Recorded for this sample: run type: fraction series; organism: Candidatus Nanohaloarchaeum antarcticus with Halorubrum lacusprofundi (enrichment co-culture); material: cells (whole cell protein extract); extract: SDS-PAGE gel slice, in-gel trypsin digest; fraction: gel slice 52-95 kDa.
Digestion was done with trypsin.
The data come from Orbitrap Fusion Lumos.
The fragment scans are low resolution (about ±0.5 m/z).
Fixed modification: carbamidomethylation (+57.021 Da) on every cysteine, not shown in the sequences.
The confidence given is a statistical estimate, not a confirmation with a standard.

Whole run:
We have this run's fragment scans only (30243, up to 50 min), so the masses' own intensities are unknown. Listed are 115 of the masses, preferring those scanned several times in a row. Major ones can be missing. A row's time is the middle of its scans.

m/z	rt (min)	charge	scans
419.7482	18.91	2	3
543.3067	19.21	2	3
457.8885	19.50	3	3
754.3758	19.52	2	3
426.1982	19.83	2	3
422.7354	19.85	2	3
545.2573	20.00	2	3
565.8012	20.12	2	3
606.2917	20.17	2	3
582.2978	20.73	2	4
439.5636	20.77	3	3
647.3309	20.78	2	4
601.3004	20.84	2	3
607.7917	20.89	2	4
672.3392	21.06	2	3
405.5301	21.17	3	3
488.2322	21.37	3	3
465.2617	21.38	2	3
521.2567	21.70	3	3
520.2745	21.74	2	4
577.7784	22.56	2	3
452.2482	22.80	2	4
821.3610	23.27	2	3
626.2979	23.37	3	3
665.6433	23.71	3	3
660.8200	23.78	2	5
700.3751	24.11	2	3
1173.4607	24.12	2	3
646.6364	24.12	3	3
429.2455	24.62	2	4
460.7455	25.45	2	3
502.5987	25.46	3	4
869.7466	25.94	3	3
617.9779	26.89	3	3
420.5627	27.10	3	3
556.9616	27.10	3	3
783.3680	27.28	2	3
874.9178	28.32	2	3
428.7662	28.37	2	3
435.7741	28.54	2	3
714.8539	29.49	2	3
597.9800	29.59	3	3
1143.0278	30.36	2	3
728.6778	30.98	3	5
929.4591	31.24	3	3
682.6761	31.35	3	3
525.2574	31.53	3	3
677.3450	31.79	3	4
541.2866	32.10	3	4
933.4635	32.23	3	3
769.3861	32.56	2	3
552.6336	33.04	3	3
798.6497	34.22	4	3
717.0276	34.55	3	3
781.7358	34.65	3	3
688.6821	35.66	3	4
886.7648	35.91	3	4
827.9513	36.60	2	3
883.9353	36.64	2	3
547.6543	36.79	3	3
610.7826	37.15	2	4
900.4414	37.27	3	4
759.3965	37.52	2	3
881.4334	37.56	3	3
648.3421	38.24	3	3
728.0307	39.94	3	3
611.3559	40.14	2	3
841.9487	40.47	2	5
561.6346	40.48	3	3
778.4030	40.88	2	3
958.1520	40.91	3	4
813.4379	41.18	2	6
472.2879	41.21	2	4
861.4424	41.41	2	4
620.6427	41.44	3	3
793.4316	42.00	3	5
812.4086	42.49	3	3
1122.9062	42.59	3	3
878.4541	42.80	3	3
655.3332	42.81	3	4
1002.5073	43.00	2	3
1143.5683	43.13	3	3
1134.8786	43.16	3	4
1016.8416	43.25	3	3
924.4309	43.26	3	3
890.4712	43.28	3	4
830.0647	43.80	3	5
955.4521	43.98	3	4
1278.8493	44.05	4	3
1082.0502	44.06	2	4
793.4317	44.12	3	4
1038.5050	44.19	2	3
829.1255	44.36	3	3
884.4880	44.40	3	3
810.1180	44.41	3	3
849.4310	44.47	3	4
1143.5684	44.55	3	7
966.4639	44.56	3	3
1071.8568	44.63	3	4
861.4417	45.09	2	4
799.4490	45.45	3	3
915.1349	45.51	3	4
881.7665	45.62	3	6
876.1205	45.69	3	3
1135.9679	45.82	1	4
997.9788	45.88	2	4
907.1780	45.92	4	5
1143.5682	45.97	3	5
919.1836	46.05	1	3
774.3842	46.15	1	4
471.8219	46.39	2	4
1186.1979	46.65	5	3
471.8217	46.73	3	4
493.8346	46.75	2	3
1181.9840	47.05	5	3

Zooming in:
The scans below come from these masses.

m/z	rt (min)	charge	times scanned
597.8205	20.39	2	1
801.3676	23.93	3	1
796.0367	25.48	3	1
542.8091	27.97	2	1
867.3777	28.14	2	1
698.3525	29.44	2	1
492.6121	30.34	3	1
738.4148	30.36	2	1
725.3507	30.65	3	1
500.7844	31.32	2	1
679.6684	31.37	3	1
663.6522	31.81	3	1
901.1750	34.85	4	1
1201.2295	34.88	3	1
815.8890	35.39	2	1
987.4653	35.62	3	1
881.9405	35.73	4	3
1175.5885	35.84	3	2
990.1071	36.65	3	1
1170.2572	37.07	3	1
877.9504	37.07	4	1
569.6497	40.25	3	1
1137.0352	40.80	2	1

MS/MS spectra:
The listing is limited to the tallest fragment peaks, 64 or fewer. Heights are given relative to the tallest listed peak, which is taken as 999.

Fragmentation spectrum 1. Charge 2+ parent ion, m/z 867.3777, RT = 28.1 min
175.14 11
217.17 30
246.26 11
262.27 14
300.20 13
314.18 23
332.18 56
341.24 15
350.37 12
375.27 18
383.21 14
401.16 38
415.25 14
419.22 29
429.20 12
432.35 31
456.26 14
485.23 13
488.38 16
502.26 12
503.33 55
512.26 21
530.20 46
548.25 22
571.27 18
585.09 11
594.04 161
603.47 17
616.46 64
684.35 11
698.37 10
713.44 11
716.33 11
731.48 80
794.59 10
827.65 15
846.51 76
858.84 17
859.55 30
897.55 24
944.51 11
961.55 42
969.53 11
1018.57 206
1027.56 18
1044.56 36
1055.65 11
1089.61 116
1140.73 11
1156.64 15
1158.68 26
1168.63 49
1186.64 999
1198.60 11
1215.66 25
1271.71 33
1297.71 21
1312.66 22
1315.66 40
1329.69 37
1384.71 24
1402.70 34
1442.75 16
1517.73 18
Peak identities:
- 217.17: b_2
- 262.27: y_2
- 314.18: b_3-H2O
- 332.18: b_3
- 375.27: y_3
- 401.16: b_4-H2O
- 419.22: b_4
- 432.35: y_4
- 503.33: y_5
- 530.20: b_5-H2O
- 548.25: b_5
- 594.04: y_12 2+
- 616.46: y_6
- 731.48: y_7
- 846.51: y_8
- 961.55: y_9
- 1018.57: y_10
- 1089.61: y_11
- 1168.63: y_12-H2O
- 1186.64: y_12
- 1297.71: y_13-H2O
- 1315.66: y_13
- 1384.71: y_14-H2O
- 1402.70: y_14
Possible peptides:
* TDDSEPAGDDDIAGLSR: firm

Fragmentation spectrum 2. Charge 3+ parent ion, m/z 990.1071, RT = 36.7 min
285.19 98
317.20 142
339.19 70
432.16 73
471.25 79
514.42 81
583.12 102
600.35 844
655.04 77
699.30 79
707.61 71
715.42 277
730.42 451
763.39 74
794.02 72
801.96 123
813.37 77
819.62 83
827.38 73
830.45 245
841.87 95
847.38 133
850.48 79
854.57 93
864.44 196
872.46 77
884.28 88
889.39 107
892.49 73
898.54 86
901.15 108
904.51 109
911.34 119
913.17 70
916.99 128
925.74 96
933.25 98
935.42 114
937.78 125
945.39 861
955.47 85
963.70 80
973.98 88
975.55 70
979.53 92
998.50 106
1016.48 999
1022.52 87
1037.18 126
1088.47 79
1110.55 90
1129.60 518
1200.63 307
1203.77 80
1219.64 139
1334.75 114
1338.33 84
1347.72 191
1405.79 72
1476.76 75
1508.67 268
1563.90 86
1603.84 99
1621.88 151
Peak identities:
- 285.19: b_3
- 317.20: y_3
- 432.16: y_4
- 471.25: b_5
- 600.35: y_6
- 715.42: y_7
- 813.37: y_8-NH3
- 830.45: y_8
- 847.38: b_8-NH3
- 864.44: b_8
- 904.51: b_9-NH3
- 945.39: y_9
- 975.55: b_10-NH3
- 998.50: y_10-H2O
- 1016.48: y_10
- 1088.47: b_11-H2O
- 1129.60: y_11
- 1200.63: y_12
- 1219.64: b_12
- 1334.75: b_13
- 1347.72: y_13
- 1405.79: b_14
- 1476.76: y_14
- 1563.90: y_15
- 1621.88: b_16
Possible peptides:
* GNLSVDDYGANLDASEFALADDDPADAAR: firm

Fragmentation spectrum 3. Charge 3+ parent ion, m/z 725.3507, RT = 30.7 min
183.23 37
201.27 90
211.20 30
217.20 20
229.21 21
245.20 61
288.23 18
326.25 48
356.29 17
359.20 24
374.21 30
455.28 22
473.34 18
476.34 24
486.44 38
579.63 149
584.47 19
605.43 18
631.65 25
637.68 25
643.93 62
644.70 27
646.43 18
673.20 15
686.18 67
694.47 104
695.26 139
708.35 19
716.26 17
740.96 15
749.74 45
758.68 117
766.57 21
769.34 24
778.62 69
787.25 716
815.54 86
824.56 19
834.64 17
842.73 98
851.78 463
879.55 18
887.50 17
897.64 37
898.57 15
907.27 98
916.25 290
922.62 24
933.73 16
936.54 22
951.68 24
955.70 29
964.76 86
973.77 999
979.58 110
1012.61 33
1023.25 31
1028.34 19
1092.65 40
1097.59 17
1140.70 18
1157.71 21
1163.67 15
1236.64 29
Peak identities:
- 201.27: a_2
- 211.20: b_2-H2O
- 229.21: b_2
- 326.25: b_3-H2O
- 455.28: b_4-H2O
- 476.34: y_4
- 486.44: y_8 2+
- 579.63: y_9 2+
- 643.93: y_10 2+
- 694.47: y_11 2+
- 758.68: y_12 2+
- 769.34: b_7-H2O
- 787.25: b_7 or y_13 2+
- 815.54: y_7
- 842.73: y_14-H2O 2+ or y_14-NH3 2+
- 851.78: y_14 2+
- 907.27: y_15-H2O 2+ or y_15-NH3 2+
- 916.25: y_15 2+
- 964.76: y_16-H2O 2+
- 973.77: y_16 2+
- 1023.25: y_17 2+
- 1157.71: y_9
Possible peptides:
* EVDEEGQTEWRPLETTVR: firm

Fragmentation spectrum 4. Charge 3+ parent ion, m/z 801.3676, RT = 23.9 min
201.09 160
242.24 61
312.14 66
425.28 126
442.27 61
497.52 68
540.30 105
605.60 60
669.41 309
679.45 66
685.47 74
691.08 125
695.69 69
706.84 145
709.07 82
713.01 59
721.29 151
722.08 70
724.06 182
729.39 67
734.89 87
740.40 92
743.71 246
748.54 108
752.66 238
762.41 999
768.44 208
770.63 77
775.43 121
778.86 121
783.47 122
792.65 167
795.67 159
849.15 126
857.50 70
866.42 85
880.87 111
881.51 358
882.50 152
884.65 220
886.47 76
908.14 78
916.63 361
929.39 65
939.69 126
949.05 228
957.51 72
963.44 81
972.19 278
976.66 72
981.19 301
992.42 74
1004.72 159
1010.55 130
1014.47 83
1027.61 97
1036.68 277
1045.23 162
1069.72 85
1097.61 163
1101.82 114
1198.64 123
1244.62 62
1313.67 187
Peak identities:
- 201.09: b_2
- 312.14: y_2
- 425.28: y_3
- 442.27: b_4
- 540.30: y_4
- 669.41: y_5
- 721.29: y_12 2+
- 734.89: y_19 3+
- 743.71: b_20 3+
- 768.44: y_6
- 778.86: y_13 2+
- 795.67: parent-H2O 3+
- 880.87: y_15 2+
- 882.50: y_7
- 916.63: y_16 2+
- 972.19: y_17-H2O 2+
- 981.19: y_17 2+
- 1010.55: y_8
- 1045.23: y_18 2+
- 1097.61: y_9
- 1101.82: y_19 2+
- 1198.64: y_10
- 1313.67: y_11
Possible peptides:
* EALQEAGM(+15.99)DKDTSQNVEDIHR: firm

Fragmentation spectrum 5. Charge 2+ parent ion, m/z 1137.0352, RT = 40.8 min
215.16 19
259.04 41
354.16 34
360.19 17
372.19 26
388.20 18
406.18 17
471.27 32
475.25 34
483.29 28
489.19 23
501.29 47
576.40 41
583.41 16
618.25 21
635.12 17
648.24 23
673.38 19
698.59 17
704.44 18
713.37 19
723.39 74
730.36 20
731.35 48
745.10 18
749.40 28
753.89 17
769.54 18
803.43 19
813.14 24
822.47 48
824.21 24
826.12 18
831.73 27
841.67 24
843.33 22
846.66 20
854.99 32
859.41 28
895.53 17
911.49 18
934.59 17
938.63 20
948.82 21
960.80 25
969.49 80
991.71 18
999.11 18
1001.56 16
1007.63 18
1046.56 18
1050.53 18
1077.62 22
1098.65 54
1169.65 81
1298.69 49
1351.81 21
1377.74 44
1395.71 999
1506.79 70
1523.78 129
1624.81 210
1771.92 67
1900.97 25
Peak identities:
- 354.16: b_3-H2O
- 372.19: b_3
- 475.25: y_4
- 483.29: b_4-H2O
- 501.29: b_4
- 576.40: y_5
- 648.24: b_5
- 723.39: y_6
- 731.35: b_6-H2O
- 749.40: b_6
- 813.14: y_14 2+
- 822.47: y_7
- 859.41: b_7-H2O
- 969.49: y_8
- 1098.65: y_9
- 1169.65: y_10
- 1298.69: y_11
- 1377.74: y_12-H2O
- 1395.71: y_12
- 1506.79: y_13-NH3
- 1523.78: y_13
- 1624.81: y_14
- 1771.92: y_15
- 1900.97: y_16
Possible peptides:
* EIEEFTQPEAEFVFTGWGR isolated at M+1: firm

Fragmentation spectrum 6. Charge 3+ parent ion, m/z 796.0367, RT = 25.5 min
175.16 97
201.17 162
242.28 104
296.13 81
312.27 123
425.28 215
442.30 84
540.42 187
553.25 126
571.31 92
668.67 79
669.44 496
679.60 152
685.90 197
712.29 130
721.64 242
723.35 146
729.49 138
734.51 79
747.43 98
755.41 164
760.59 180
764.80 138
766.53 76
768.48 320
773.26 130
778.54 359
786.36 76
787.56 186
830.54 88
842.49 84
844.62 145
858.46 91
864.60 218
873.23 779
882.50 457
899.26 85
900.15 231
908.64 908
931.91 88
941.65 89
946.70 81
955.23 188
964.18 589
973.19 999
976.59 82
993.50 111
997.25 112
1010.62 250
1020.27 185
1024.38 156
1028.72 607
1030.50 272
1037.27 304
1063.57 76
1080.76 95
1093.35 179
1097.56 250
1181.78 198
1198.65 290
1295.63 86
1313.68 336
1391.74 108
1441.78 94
Compared with scan 4, the neutral mass is about 15.99 Da lighter. Recurring here: that scan's y_5, y_6, y_7, y_8, y_9, y_10, y_11 and y_12 2+. Shifted by that mass, divided by the ion's charge: that scan's y_15 2+ to 873.23, y_16 2+ to 908.64, y_17 2+ to 973.19, y_18 2+ to 1037.27, y_19 3+ to 729.49.
Peak identities:
- 175.16: y_1
- 201.17: b_2
- 296.13: b_3-H2O
- 312.27: y_2
- 425.28: y_3
- 442.30: b_4
- 540.42: y_4
- 553.25: b_5-H2O
- 571.31: b_5
- 669.44: y_5
- 721.64: y_12 2+
- 729.49: y_19 3+
- 768.48: y_6
- 830.54: b_8
- 844.62: y_14 2+
- 873.23: y_15 2+
- 882.50: y_7
- 908.64: y_16 2+
- 964.18: y_17-H2O 2+
- 973.19: y_17 2+
- 993.50: y_8-NH3
- 1010.62: y_8
- 1037.27: y_18 2+
- 1097.56: y_9
- 1198.65: y_10
- 1295.63: y_11-H2O
- 1313.68: y_11
- 1441.78: y_12
Possible peptides:
* EALQEAGMDKDTSQNVEDIHR: firm

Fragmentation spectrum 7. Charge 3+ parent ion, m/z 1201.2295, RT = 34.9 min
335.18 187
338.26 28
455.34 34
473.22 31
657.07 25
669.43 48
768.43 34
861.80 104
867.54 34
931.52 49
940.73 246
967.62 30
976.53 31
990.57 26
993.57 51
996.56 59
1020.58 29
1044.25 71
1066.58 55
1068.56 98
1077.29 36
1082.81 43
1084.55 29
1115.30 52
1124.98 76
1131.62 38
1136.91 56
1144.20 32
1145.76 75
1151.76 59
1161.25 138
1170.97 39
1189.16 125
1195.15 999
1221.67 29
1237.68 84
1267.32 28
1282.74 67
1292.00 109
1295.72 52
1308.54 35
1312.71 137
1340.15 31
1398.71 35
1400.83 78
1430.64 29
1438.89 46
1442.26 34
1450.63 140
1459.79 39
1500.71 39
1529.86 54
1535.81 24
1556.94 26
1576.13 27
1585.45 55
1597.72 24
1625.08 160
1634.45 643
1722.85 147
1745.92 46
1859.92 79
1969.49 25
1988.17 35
Peak identities:
- 335.18: y_2
- 455.34: b_4-H2O
- 473.22: b_4
- 657.07: y_11 2+
- 861.80: y_22 3+ or y_15 2+
- 931.52: b_16-H2O 2+
- 940.73: b_16 2+
- 1020.58: b_9
- 1068.56: y_9
- 1077.29: b_19 2+
- 1082.81: y_19 2+
- 1145.76: b_20 2+
- 1151.76: y_20-H2O 2+
- 1195.15: parent-H2O 3+
- 1282.74: b_11
- 1292.00: y_22 2+
- 1295.72: y_11-NH3
- 1312.71: y_11
- 1340.15: y_23-H2O 2+
- 1438.89: b_12
- 1450.63: y_25-H2O 2+ or y_25-NH3 2+
- 1634.45: b_29 2+
- 1722.85: y_15
Possible peptides:
* ETLELVGYDFDRGRLDVSSHPFTAGNQFDCR: good

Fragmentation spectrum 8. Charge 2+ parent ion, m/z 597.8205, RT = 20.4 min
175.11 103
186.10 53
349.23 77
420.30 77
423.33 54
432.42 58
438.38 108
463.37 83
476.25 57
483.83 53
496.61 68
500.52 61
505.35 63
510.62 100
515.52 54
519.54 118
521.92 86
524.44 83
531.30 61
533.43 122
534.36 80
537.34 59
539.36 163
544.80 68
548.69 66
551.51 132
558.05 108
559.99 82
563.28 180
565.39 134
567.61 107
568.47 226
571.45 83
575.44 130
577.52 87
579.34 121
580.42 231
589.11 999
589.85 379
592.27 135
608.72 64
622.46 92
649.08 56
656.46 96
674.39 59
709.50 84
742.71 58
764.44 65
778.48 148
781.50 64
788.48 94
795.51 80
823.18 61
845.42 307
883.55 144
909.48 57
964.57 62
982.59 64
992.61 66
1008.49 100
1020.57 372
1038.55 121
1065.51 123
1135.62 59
Peak identities:
- 175.11: y_1
- 539.36: y_5
- 589.11: parent-H2O 2+
- 656.46: b_5
- 764.44: y_7-NH3
- 781.50: y_7
- 883.55: b_8
- 909.48: y_8
- 992.61: a_9
- 1020.57: b_9
- 1038.55: y_9
Possible peptides:
* REQIEAGVHR: fair

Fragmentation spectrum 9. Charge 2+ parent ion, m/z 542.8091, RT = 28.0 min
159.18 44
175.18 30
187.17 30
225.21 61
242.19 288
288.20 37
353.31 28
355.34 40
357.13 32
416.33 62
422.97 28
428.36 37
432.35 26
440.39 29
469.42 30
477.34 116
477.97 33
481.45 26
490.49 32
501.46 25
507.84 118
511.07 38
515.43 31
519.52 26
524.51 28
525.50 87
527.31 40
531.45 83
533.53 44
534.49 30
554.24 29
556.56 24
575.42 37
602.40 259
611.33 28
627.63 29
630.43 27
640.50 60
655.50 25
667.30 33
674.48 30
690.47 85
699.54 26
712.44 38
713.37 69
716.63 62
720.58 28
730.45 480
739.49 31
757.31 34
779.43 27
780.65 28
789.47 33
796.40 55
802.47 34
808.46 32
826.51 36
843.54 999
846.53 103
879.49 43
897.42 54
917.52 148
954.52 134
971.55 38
Peak identities:
- 175.18: y_1
- 225.21: b_2-NH3
- 242.19: b_2
- 288.20: y_2
- 355.34: b_3
- 416.33: y_3
- 477.34: y_8-H2O 2+
- 531.45: y_4
- 602.40: y_5
- 712.44: y_6-H2O
- 713.37: y_6-NH3
- 730.45: y_6
- 779.43: b_7-H2O
- 826.51: y_7-NH3
- 843.54: y_7
- 954.52: y_8-NH3
- 971.55: y_8
Possible peptides:
* LQIQADQIR: firm

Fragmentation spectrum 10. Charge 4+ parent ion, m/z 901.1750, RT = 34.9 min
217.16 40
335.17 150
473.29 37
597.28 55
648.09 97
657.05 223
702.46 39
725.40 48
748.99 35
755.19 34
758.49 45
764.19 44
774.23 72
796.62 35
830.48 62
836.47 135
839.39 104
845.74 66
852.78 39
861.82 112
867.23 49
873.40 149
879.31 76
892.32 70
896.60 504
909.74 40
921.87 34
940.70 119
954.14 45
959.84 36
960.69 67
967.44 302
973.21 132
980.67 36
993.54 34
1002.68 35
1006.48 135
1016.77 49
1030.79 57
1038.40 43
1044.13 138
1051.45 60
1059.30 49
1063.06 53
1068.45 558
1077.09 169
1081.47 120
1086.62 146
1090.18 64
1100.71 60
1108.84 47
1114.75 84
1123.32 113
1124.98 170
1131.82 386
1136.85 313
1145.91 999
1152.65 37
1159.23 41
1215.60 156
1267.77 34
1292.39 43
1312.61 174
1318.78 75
Same neutral mass as scan 7, in a different charge state and at about the same time. Recurring here: scan 7's b_4, b_16 2+, b_19 2+, b_20 2+, y_2, y_9, y_11 and y_11 2+.
Peak identities:
- 335.17: y_2
- 473.29: b_4
- 597.28: y_4
- 657.05: y_11 2+
- 839.39: y_6
- 861.82: y_15 2+ or y_22 3+
- 940.70: b_16 2+
- 967.44: y_8
- 973.21: y_25 3+
- 1006.48: y_26 3+
- 1044.13: y_27 3+
- 1051.45: y_9-NH3
- 1068.45: y_9
- 1077.09: b_19 2+
- 1124.98: y_29 3+
- 1136.85: b_20-H2O 2+
- 1145.91: b_20 2+
- 1215.60: y_10
- 1267.77: b_22 2+
- 1312.61: y_11
Possible peptides:
* ETLELVGYDFDRGRLDVSSHPFTAGNQFDCR: firm

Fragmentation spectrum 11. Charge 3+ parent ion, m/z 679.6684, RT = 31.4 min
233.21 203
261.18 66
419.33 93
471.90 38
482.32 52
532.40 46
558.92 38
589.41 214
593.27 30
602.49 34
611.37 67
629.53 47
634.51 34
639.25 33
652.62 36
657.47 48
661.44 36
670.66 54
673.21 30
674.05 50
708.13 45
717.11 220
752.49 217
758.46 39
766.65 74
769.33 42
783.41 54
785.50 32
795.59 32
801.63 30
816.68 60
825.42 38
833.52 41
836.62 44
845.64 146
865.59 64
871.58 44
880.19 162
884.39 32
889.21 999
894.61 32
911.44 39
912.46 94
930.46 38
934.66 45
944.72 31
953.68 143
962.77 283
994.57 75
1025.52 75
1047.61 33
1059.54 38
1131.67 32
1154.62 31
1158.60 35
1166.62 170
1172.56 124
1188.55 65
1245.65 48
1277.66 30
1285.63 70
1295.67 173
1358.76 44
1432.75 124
Peak identities:
- 233.21: a_2
- 261.18: b_2
- 419.33: y_4
- 532.40: y_5
- 589.41: y_6
- 717.11: y_13 2+
- 752.49: y_7
- 766.65: y_14 2+
- 845.64: y_16 2+
- 865.59: y_8
- 871.58: b_8
- 880.19: y_17-H2O 2+
- 889.21: y_17 2+
- 953.68: y_18-H2O 2+
- 962.77: y_18 2+
- 994.57: y_9
- 1025.52: b_10-H2O
- 1154.62: b_11-H2O
- 1166.62: y_11
- 1172.56: b_11
- 1277.66: y_12-H2O
- 1285.63: b_12
- 1295.67: y_12
- 1432.75: y_13
Possible peptides:
* LFSGTVHEGDELYGIGSQK: firm

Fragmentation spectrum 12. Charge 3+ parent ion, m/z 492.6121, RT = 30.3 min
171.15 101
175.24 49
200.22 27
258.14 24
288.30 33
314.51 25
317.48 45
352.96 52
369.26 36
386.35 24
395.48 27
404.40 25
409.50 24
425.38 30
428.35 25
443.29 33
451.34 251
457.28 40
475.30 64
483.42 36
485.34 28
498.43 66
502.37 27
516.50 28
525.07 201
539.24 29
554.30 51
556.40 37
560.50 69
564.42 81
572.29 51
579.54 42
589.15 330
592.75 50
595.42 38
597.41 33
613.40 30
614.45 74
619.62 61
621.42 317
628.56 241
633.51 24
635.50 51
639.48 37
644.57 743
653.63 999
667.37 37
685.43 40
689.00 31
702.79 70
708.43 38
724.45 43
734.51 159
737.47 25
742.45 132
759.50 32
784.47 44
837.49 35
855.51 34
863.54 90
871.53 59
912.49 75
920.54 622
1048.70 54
Peak identities:
- 171.15: b_2
- 175.24: y_1
- 288.30: y_2
- 451.34: y_3
- 525.07: y_9 2+
- 556.40: b_6
- 560.50: y_10 2+
- 564.42: y_4
- 589.15: y_11 2+
- 613.40: b_7
- 621.42: y_5
- 644.57: y_12-H2O 2+
- 653.63: y_12 2+
- 724.45: b_8-H2O
- 734.51: y_6
- 742.45: b_8
- 837.49: b_9-H2O
- 855.51: b_9
- 863.54: y_7
- 912.49: b_10
- 920.54: y_8
- 1048.70: y_9
Possible peptides:
* AVEGAKGELGIYIR: firm

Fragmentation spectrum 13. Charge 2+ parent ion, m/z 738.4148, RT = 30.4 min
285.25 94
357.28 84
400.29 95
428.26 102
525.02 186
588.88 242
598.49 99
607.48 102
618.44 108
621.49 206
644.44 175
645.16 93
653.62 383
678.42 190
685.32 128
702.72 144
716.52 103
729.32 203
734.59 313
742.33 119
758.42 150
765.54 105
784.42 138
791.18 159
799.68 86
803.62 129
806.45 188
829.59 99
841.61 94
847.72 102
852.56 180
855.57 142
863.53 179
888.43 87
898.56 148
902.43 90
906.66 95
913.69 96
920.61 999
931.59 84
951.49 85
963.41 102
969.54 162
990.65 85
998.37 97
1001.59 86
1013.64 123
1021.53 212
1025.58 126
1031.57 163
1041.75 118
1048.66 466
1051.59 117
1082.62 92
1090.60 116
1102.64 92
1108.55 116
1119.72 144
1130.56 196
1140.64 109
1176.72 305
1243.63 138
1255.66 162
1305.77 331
The same neutral mass as scan 12, at another charge and at about the same time. Shared peaks include that scan's y_5, y_6, y_7, y_8, y_9, y_9 2+, y_11 2+ and y_12 2+.
Peak identities:
- 357.28: b_4
- 400.29: a_5
- 428.26: b_5
- 525.02: y_9 2+
- 588.88: y_11 2+
- 621.49: y_5
- 653.62: y_12 2+
- 716.52: y_6-H2O
- 729.32: parent-H2O 2+
- 734.59: y_6
- 742.33: b_8
- 855.57: b_9
- 863.53: y_7
- 920.61: y_8
- 1025.58: b_11
- 1048.66: y_9
- 1102.64: y_10-NH3
- 1119.72: y_10
- 1176.72: y_11
- 1305.77: y_12
Possible peptides:
* AVEGAKGELGIYIR: firm

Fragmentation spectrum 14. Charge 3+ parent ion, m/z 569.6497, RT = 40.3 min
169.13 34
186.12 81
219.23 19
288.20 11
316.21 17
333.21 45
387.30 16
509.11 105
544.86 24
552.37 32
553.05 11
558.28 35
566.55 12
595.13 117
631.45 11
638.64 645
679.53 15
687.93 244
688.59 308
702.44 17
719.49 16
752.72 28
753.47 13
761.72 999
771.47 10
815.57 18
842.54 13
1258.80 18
Peak identities:
- 169.13: b_2-NH3
- 186.12: b_2
- 333.21: b_3
- 509.11: y_9 2+
- 544.86: y_15-H2O 3+
- 558.28: b_6-H2O
- 595.13: y_11 2+
- 638.64: y_12 2+
- 687.93: y_13 2+
- 719.49: y_6
- 752.72: y_14-H2O 2+
- 761.72: y_14 2+
Possible peptides:
* GQFVSGDALLALFGRR: good

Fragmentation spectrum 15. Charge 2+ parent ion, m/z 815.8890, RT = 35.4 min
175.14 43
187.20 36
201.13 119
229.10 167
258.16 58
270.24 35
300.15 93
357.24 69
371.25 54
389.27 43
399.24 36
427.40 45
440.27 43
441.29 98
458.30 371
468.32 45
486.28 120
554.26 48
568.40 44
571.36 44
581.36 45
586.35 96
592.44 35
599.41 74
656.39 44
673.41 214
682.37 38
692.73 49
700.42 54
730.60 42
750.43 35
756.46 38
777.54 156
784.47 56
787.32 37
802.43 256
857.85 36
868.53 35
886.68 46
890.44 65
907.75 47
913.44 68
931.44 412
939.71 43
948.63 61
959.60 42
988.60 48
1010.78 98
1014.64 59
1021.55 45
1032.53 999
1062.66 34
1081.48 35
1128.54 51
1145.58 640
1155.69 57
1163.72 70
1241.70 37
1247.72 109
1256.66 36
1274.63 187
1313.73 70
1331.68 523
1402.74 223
Peak identities:
- 175.14: y_1
- 201.13: a_2
- 229.10: b_2
- 300.15: b_3
- 357.24: b_4
- 440.27: y_3-H2O
- 441.29: y_3-NH3
- 458.30: y_3
- 468.32: b_5-H2O
- 486.28: b_5
- 568.40: y_4-H2O
- 571.36: a_6
- 581.36: b_6-H2O
- 586.35: y_4
- 599.41: b_6
- 656.39: y_5-NH3
- 673.41: y_5
- 682.37: b_7-H2O
- 700.42: b_7
- 784.47: y_6-H2O
- 802.43: y_6
- 913.44: y_7-H2O
- 931.44: y_7
- 1014.64: y_8-H2O
- 1032.53: y_8
- 1128.54: y_9-NH3
- 1145.58: y_9
- 1155.69: b_11-H2O
- 1256.66: y_10-H2O
- 1274.63: y_10
- 1313.73: y_11-H2O
- 1331.68: y_11
- 1402.74: y_12
Possible peptides:
* DLAGELTEESQPWR: firm

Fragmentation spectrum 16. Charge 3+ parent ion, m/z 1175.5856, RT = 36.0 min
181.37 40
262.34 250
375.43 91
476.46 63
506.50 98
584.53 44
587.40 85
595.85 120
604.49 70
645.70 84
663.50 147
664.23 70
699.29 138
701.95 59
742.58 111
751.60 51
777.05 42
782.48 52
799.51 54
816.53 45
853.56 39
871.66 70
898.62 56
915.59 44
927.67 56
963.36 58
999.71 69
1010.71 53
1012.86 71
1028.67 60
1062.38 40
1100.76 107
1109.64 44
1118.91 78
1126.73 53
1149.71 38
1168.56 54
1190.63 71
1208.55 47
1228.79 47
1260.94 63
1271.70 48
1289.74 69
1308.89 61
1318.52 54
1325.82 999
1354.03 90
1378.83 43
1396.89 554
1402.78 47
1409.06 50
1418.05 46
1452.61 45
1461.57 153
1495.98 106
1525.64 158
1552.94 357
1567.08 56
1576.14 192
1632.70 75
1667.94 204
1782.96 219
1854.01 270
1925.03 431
Peak identities:
- 262.34: b_2
- 375.43: b_3
- 476.46: b_4
- 506.50: y_4
- 587.40: b_6-NH3 or y_5-H2O
- 595.85: b_12 2+
- 604.49: b_6
- 645.70: b_13 2+
- 663.50: y_11 2+ or a_7
- 699.29: y_12 2+
- 742.58: y_6
- 777.05: y_14 2+
- 853.56: y_7-H2O
- 871.66: y_7
- 927.67: y_17 2+
- 963.36: y_18 2+
- 999.71: y_8
- 1012.86: y_19 2+
- 1062.38: y_20 2+
- 1100.76: y_9
- 1118.91: y_21 2+
- 1190.63: b_12
- 1228.79: y_10
- 1260.94: y_24 2+
- 1271.70: b_13-H2O
- 1289.74: b_13
- 1308.89: y_11-NH3
- 1318.52: y_25 2+
- 1325.82: y_11
- 1354.03: y_26 2+
- 1378.83: y_12-H2O
- 1396.89: y_12
- 1402.78: b_14
- 1418.05: y_27 2+
- 1461.57: y_28 2+
- 1495.98: y_13
- 1525.64: y_30 2+
- 1552.94: y_14
- 1567.08: y_31-H2O 2+
- 1576.14: y_31 2+
- 1632.70: y_32 2+
- 1667.94: y_15
- 1782.96: y_16
- 1854.01: y_17
- 1925.03: y_18
Possible peptides:
* NM(+15.99)ITGASQADNAVLVVAADDGVAPQTQEHVFLAR: firm

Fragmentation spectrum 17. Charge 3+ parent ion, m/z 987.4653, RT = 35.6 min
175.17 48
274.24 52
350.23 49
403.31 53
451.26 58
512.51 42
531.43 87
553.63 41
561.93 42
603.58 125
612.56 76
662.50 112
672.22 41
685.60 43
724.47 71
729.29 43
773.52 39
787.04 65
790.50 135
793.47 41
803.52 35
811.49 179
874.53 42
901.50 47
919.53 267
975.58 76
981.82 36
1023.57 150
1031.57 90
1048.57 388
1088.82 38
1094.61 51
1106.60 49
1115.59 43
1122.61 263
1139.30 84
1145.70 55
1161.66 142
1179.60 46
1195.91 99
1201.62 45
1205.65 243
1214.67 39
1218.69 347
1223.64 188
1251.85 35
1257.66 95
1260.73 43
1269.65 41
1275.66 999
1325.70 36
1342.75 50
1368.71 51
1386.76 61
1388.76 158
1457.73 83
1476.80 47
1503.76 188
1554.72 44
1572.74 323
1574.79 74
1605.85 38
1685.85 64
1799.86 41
Peak identities:
- 175.17: y_1
- 274.24: y_2
- 403.31: y_3
- 512.51: b_9 2+
- 531.43: y_4
- 561.93: b_10 2+
- 603.58: b_11-H2O 2+
- 612.56: b_11 2+
- 662.50: y_5
- 724.47: b_6
- 729.29: b_13 2+
- 773.52: y_6-NH3
- 787.04: b_14 2+
- 790.50: y_6
- 793.47: b_7-H2O
- 811.49: b_7
- 901.50: y_7-H2O
- 919.53: y_7
- 1023.57: b_9
- 1031.57: y_8-NH3
- 1048.57: y_8
- 1094.61: a_10
- 1122.61: b_10
- 1161.66: y_9
- 1201.62: y_10-NH3
- 1205.65: b_11-H2O
- 1218.69: y_10
- 1223.64: b_11
- 1257.66: y_11-H2O
- 1275.66: y_11
- 1368.71: b_12-H2O
- 1386.76: b_12
- 1388.76: y_12
- 1457.73: b_13
- 1503.76: y_13
- 1554.72: b_14-H2O
- 1572.74: b_14
- 1574.79: y_14
- 1685.85: b_15
- 1799.86: b_17
Possible peptides:
* VMQVEHSPDVTYADIGGLEEQMQEVR: firm

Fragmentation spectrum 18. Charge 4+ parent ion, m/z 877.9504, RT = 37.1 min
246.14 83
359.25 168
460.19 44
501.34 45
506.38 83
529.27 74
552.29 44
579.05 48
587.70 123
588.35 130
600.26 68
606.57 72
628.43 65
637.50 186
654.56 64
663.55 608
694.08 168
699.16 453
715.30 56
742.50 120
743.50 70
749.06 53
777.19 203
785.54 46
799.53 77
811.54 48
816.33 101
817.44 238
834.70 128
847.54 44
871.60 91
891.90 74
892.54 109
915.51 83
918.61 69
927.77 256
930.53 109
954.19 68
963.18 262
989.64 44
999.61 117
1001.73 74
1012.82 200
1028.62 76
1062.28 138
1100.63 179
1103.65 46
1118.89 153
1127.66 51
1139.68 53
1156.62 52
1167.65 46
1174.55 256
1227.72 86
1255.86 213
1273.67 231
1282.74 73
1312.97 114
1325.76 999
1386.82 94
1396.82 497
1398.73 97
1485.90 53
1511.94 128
Against scan 16, the neutral mass is about 15.96 Da lighter. Shared peaks include scan 16's y_12, y_12 2+, y_14 2+, y_17 2+, y_18 2+, y_19 2+, y_20 2+ and y_21 2+. Shifted by that mass, divided by the ion's charge: scan 16's b_4 to 460.19, b_6 to 588.35, b_12 to 1174.55, b_13 to 1273.67, b_13 2+ to 637.50.
Peak identities:
- 246.14: b_2 or y_2
- 359.25: b_3 or y_3
- 460.19: b_4
- 506.38: y_4
- 552.29: b_11 2+
- 588.35: b_6
- 637.50: b_13 2+
- 663.55: y_11 2+
- 694.08: b_14 2+
- 699.16: y_12 2+
- 742.50: y_6
- 743.50: y_6 M+1
- 777.19: y_14 2+
- 785.54: b_8-H2O
- 834.70: y_15 2+
- 871.60: y_7
- 918.61: y_17-H2O 2+
- 927.77: y_17 2+
- 954.19: y_18-H2O 2+
- 963.18: y_18 2+
- 989.64: b_10
- 999.61: y_8
- 1012.82: y_19 2+
- 1062.28: y_20 2+
- 1100.63: y_9
- 1103.65: b_11
- 1118.89: y_21 2+
- 1156.62: b_12-H2O
- 1174.55: b_12
- 1255.86: b_26 2+
- 1273.67: b_13
- 1325.76: y_11
- 1386.82: b_14
- 1396.82: y_12
- 1485.90: b_15
Possible peptides:
* NMITGASQADNAVLVVAADDGVAPQTQEHVFLAR: good

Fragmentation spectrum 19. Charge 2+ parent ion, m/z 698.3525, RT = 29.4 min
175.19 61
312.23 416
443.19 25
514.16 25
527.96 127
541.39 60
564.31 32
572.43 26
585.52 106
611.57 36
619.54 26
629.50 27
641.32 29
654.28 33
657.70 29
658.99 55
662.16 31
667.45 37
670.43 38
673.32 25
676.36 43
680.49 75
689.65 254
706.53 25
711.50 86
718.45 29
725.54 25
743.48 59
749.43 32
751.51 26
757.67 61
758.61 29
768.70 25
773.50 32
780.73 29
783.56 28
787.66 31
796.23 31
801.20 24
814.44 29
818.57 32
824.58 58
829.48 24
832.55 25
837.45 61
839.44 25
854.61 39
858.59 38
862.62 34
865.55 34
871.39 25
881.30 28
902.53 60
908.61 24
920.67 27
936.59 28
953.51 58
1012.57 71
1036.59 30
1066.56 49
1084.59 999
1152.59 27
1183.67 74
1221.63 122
Peak identities: no assignments
Possible peptides: unassigned

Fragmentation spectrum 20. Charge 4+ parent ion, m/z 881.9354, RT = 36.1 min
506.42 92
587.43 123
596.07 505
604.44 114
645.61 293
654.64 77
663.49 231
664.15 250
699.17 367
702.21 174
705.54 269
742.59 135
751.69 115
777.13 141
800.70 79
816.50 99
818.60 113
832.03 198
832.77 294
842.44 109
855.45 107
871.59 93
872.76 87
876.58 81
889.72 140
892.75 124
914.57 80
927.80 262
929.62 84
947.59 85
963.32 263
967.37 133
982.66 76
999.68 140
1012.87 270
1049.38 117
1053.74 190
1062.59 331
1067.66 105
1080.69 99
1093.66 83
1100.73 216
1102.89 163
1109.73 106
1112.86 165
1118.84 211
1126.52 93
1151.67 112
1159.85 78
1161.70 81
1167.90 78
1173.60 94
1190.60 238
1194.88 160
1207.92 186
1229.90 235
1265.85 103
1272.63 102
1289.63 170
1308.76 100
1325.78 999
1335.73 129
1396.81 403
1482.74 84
Same neutral mass as scan 16, at another charge and at about the same time. Recurring here: scan 16's y_11, y_12, y_12 2+, y_14 2+, y_17 2+, y_18 2+, y_19 2+ and y_21 2+.
Peak identities:
- 506.42: y_4
- 587.43: y_5-H2O
- 596.07: b_12 2+
- 604.44: b_6
- 654.64: y_11-H2O 2+
- 699.17: y_12 2+
- 742.59: y_6
- 777.13: y_14 2+
- 871.59: y_7
- 927.80: y_17 2+
- 929.62: b_19 2+
- 963.32: y_18 2+
- 982.66: y_8-NH3
- 999.68: y_8
- 1012.87: y_19 2+
- 1100.73: y_9 or b_23 2+
- 1118.84: y_21 2+
- 1173.60: b_12-NH3
- 1190.60: b_12
- 1272.63: b_13-NH3
- 1289.63: b_13
- 1308.76: y_11-NH3
- 1325.78: y_11
- 1396.81: y_12
Possible peptides:
* NM(+15.99)ITGASQADNAVLVVAADDGVAPQTQEHVFLAR: good

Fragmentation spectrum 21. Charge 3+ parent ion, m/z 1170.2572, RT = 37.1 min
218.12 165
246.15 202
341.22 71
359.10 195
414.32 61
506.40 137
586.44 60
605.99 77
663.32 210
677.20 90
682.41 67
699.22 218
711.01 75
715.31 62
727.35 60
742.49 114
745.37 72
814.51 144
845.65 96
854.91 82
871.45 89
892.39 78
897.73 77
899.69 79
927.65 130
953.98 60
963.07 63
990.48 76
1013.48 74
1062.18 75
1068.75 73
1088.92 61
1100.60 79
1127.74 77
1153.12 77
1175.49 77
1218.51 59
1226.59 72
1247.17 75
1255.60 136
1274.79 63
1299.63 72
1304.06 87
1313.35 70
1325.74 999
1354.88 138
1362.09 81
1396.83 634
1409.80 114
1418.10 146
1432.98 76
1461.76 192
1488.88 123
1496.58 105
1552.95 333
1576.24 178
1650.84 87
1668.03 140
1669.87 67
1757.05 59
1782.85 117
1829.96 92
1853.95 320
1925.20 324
The same neutral mass as scan 18, in a different charge state and at about the same time. The peaks in common include scan 18's y_9, y_11, y_11 2+, y_12, y_12 2+, y_17 2+, y_18 2+ and y_20 2+.
Peak identities:
- 218.12: a_2
- 246.15: y_2 or b_2
- 359.10: b_3 or y_3
- 506.40: y_4
- 663.32: y_11 2+
- 699.22: y_12 2+
- 742.49: y_6
- 854.91: b_18-H2O 2+
- 871.45: y_7
- 927.65: y_17 2+
- 953.98: y_18-H2O 2+
- 963.07: y_18 2+
- 1062.18: y_20 2+
- 1088.92: y_32 3+
- 1100.60: y_9
- 1255.60: b_13-H2O or b_26 2+
- 1325.74: y_11
- 1396.83: y_12
- 1418.10: y_27 2+
- 1496.58: y_29 2+
- 1552.95: y_14
- 1576.24: y_31 2+ or b_31 2+
- 1650.84: y_15-NH3
- 1668.03: y_15 or b_33 2+
- 1782.85: y_16
- 1853.95: y_17
- 1925.20: y_18
Possible peptides:
* NMITGASQADNAVLVVAADDGVAPQTQEHVFLAR: firm

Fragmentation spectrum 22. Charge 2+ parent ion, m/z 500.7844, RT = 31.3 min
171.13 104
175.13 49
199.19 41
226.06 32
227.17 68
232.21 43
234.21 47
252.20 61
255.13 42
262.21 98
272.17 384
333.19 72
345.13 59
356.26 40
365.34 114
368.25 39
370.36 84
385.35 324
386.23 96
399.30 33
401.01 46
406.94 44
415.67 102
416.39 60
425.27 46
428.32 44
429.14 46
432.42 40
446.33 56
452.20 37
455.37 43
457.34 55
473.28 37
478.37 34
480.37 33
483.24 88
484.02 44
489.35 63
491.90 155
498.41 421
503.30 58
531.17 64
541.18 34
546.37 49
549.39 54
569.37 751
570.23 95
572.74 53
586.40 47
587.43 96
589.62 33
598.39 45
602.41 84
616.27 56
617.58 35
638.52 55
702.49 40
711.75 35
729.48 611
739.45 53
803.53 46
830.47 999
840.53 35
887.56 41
Peak identities:
- 171.13: b_2
- 175.13: y_1
- 272.17: y_2 or b_3
- 365.34: y_6 2+
- 368.25: y_3-NH3
- 385.35: y_3
- 386.23: y_3 M+1
- 415.67: y_7 2+
- 480.37: y_4-H2O
- 491.90: parent-H2O 2+
- 498.41: y_4
- 503.30: b_5
- 569.37: y_5
- 570.23: y_5 M+1
- 598.39: b_6-H2O
- 616.27: b_6
- 729.48: y_6
- 830.47: y_7
Possible peptides:
* GITCALIPR: firm

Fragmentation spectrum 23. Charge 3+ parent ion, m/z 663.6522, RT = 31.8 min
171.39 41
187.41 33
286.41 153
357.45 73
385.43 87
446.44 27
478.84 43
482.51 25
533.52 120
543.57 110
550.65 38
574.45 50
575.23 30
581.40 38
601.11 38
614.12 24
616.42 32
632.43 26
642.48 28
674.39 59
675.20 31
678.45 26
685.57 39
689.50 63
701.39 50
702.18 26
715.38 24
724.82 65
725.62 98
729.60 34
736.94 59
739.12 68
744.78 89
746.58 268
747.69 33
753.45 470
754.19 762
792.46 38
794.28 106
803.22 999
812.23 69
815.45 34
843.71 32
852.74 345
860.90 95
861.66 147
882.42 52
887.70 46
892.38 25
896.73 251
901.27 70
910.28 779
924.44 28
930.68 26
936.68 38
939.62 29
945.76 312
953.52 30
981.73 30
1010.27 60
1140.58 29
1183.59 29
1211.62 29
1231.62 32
Peak identities:
- 286.41: b_3
- 385.43: b_4
- 543.57: y_9 2+
- 574.45: b_11 2+
- 642.48: b_7
- 674.39: y_11 2+
- 724.82: y_12 2+
- 744.78: y_13-NH3 2+ or y_13-H2O 2+
- 753.45: y_13 2+
- 794.28: y_14-H2O 2+ or y_14-NH3 2+
- 803.22: y_14 2+
- 852.74: y_15 2+
- 910.28: y_16 2+
- 945.76: y_17 2+
Possible peptides:
* VADVVGTFDENRFSYGGR: firm

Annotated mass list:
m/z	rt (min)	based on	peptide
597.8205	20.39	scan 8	REQIEAGVHR (uncertain)
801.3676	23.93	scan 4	EALQEAGM(+15.99)DKDTSQNVEDIHR
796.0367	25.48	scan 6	EALQEAGMDKDTSQNVEDIHR
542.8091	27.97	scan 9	LQIQADQIR
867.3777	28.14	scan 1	TDDSEPAGDDDIAGLSR
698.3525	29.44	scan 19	not assigned
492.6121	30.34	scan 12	AVEGAKGELGIYIR
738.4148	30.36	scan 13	AVEGAKGELGIYIR
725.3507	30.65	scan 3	EVDEEGQTEWRPLETTVR
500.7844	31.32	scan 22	GITCALIPR
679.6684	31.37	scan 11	LFSGTVHEGDELYGIGSQK
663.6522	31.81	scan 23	VADVVGTFDENRFSYGGR
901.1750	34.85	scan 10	ETLELVGYDFDRGRLDVSSHPFTAGNQFDCR
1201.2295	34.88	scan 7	ETLELVGYDFDRGRLDVSSHPFTAGNQFDCR
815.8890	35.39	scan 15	DLAGELTEESQPWR
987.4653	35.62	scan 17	VMQVEHSPDVTYADIGGLEEQMQEVR
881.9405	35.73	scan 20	NM(+15.99)ITGASQADNAVLVVAADDGVAPQTQEHVFLAR
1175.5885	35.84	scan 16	NM(+15.99)ITGASQADNAVLVVAADDGVAPQTQEHVFLAR
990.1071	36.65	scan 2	GNLSVDDYGANLDASEFALADDDPADAAR
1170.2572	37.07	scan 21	NMITGASQADNAVLVVAADDGVAPQTQEHVFLAR
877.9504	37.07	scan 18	NMITGASQADNAVLVVAADDGVAPQTQEHVFLAR
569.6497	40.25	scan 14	GQFVSGDALLALFGRR
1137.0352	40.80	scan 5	EIEEFTQPEAEFVFTGWGR isolated at M+1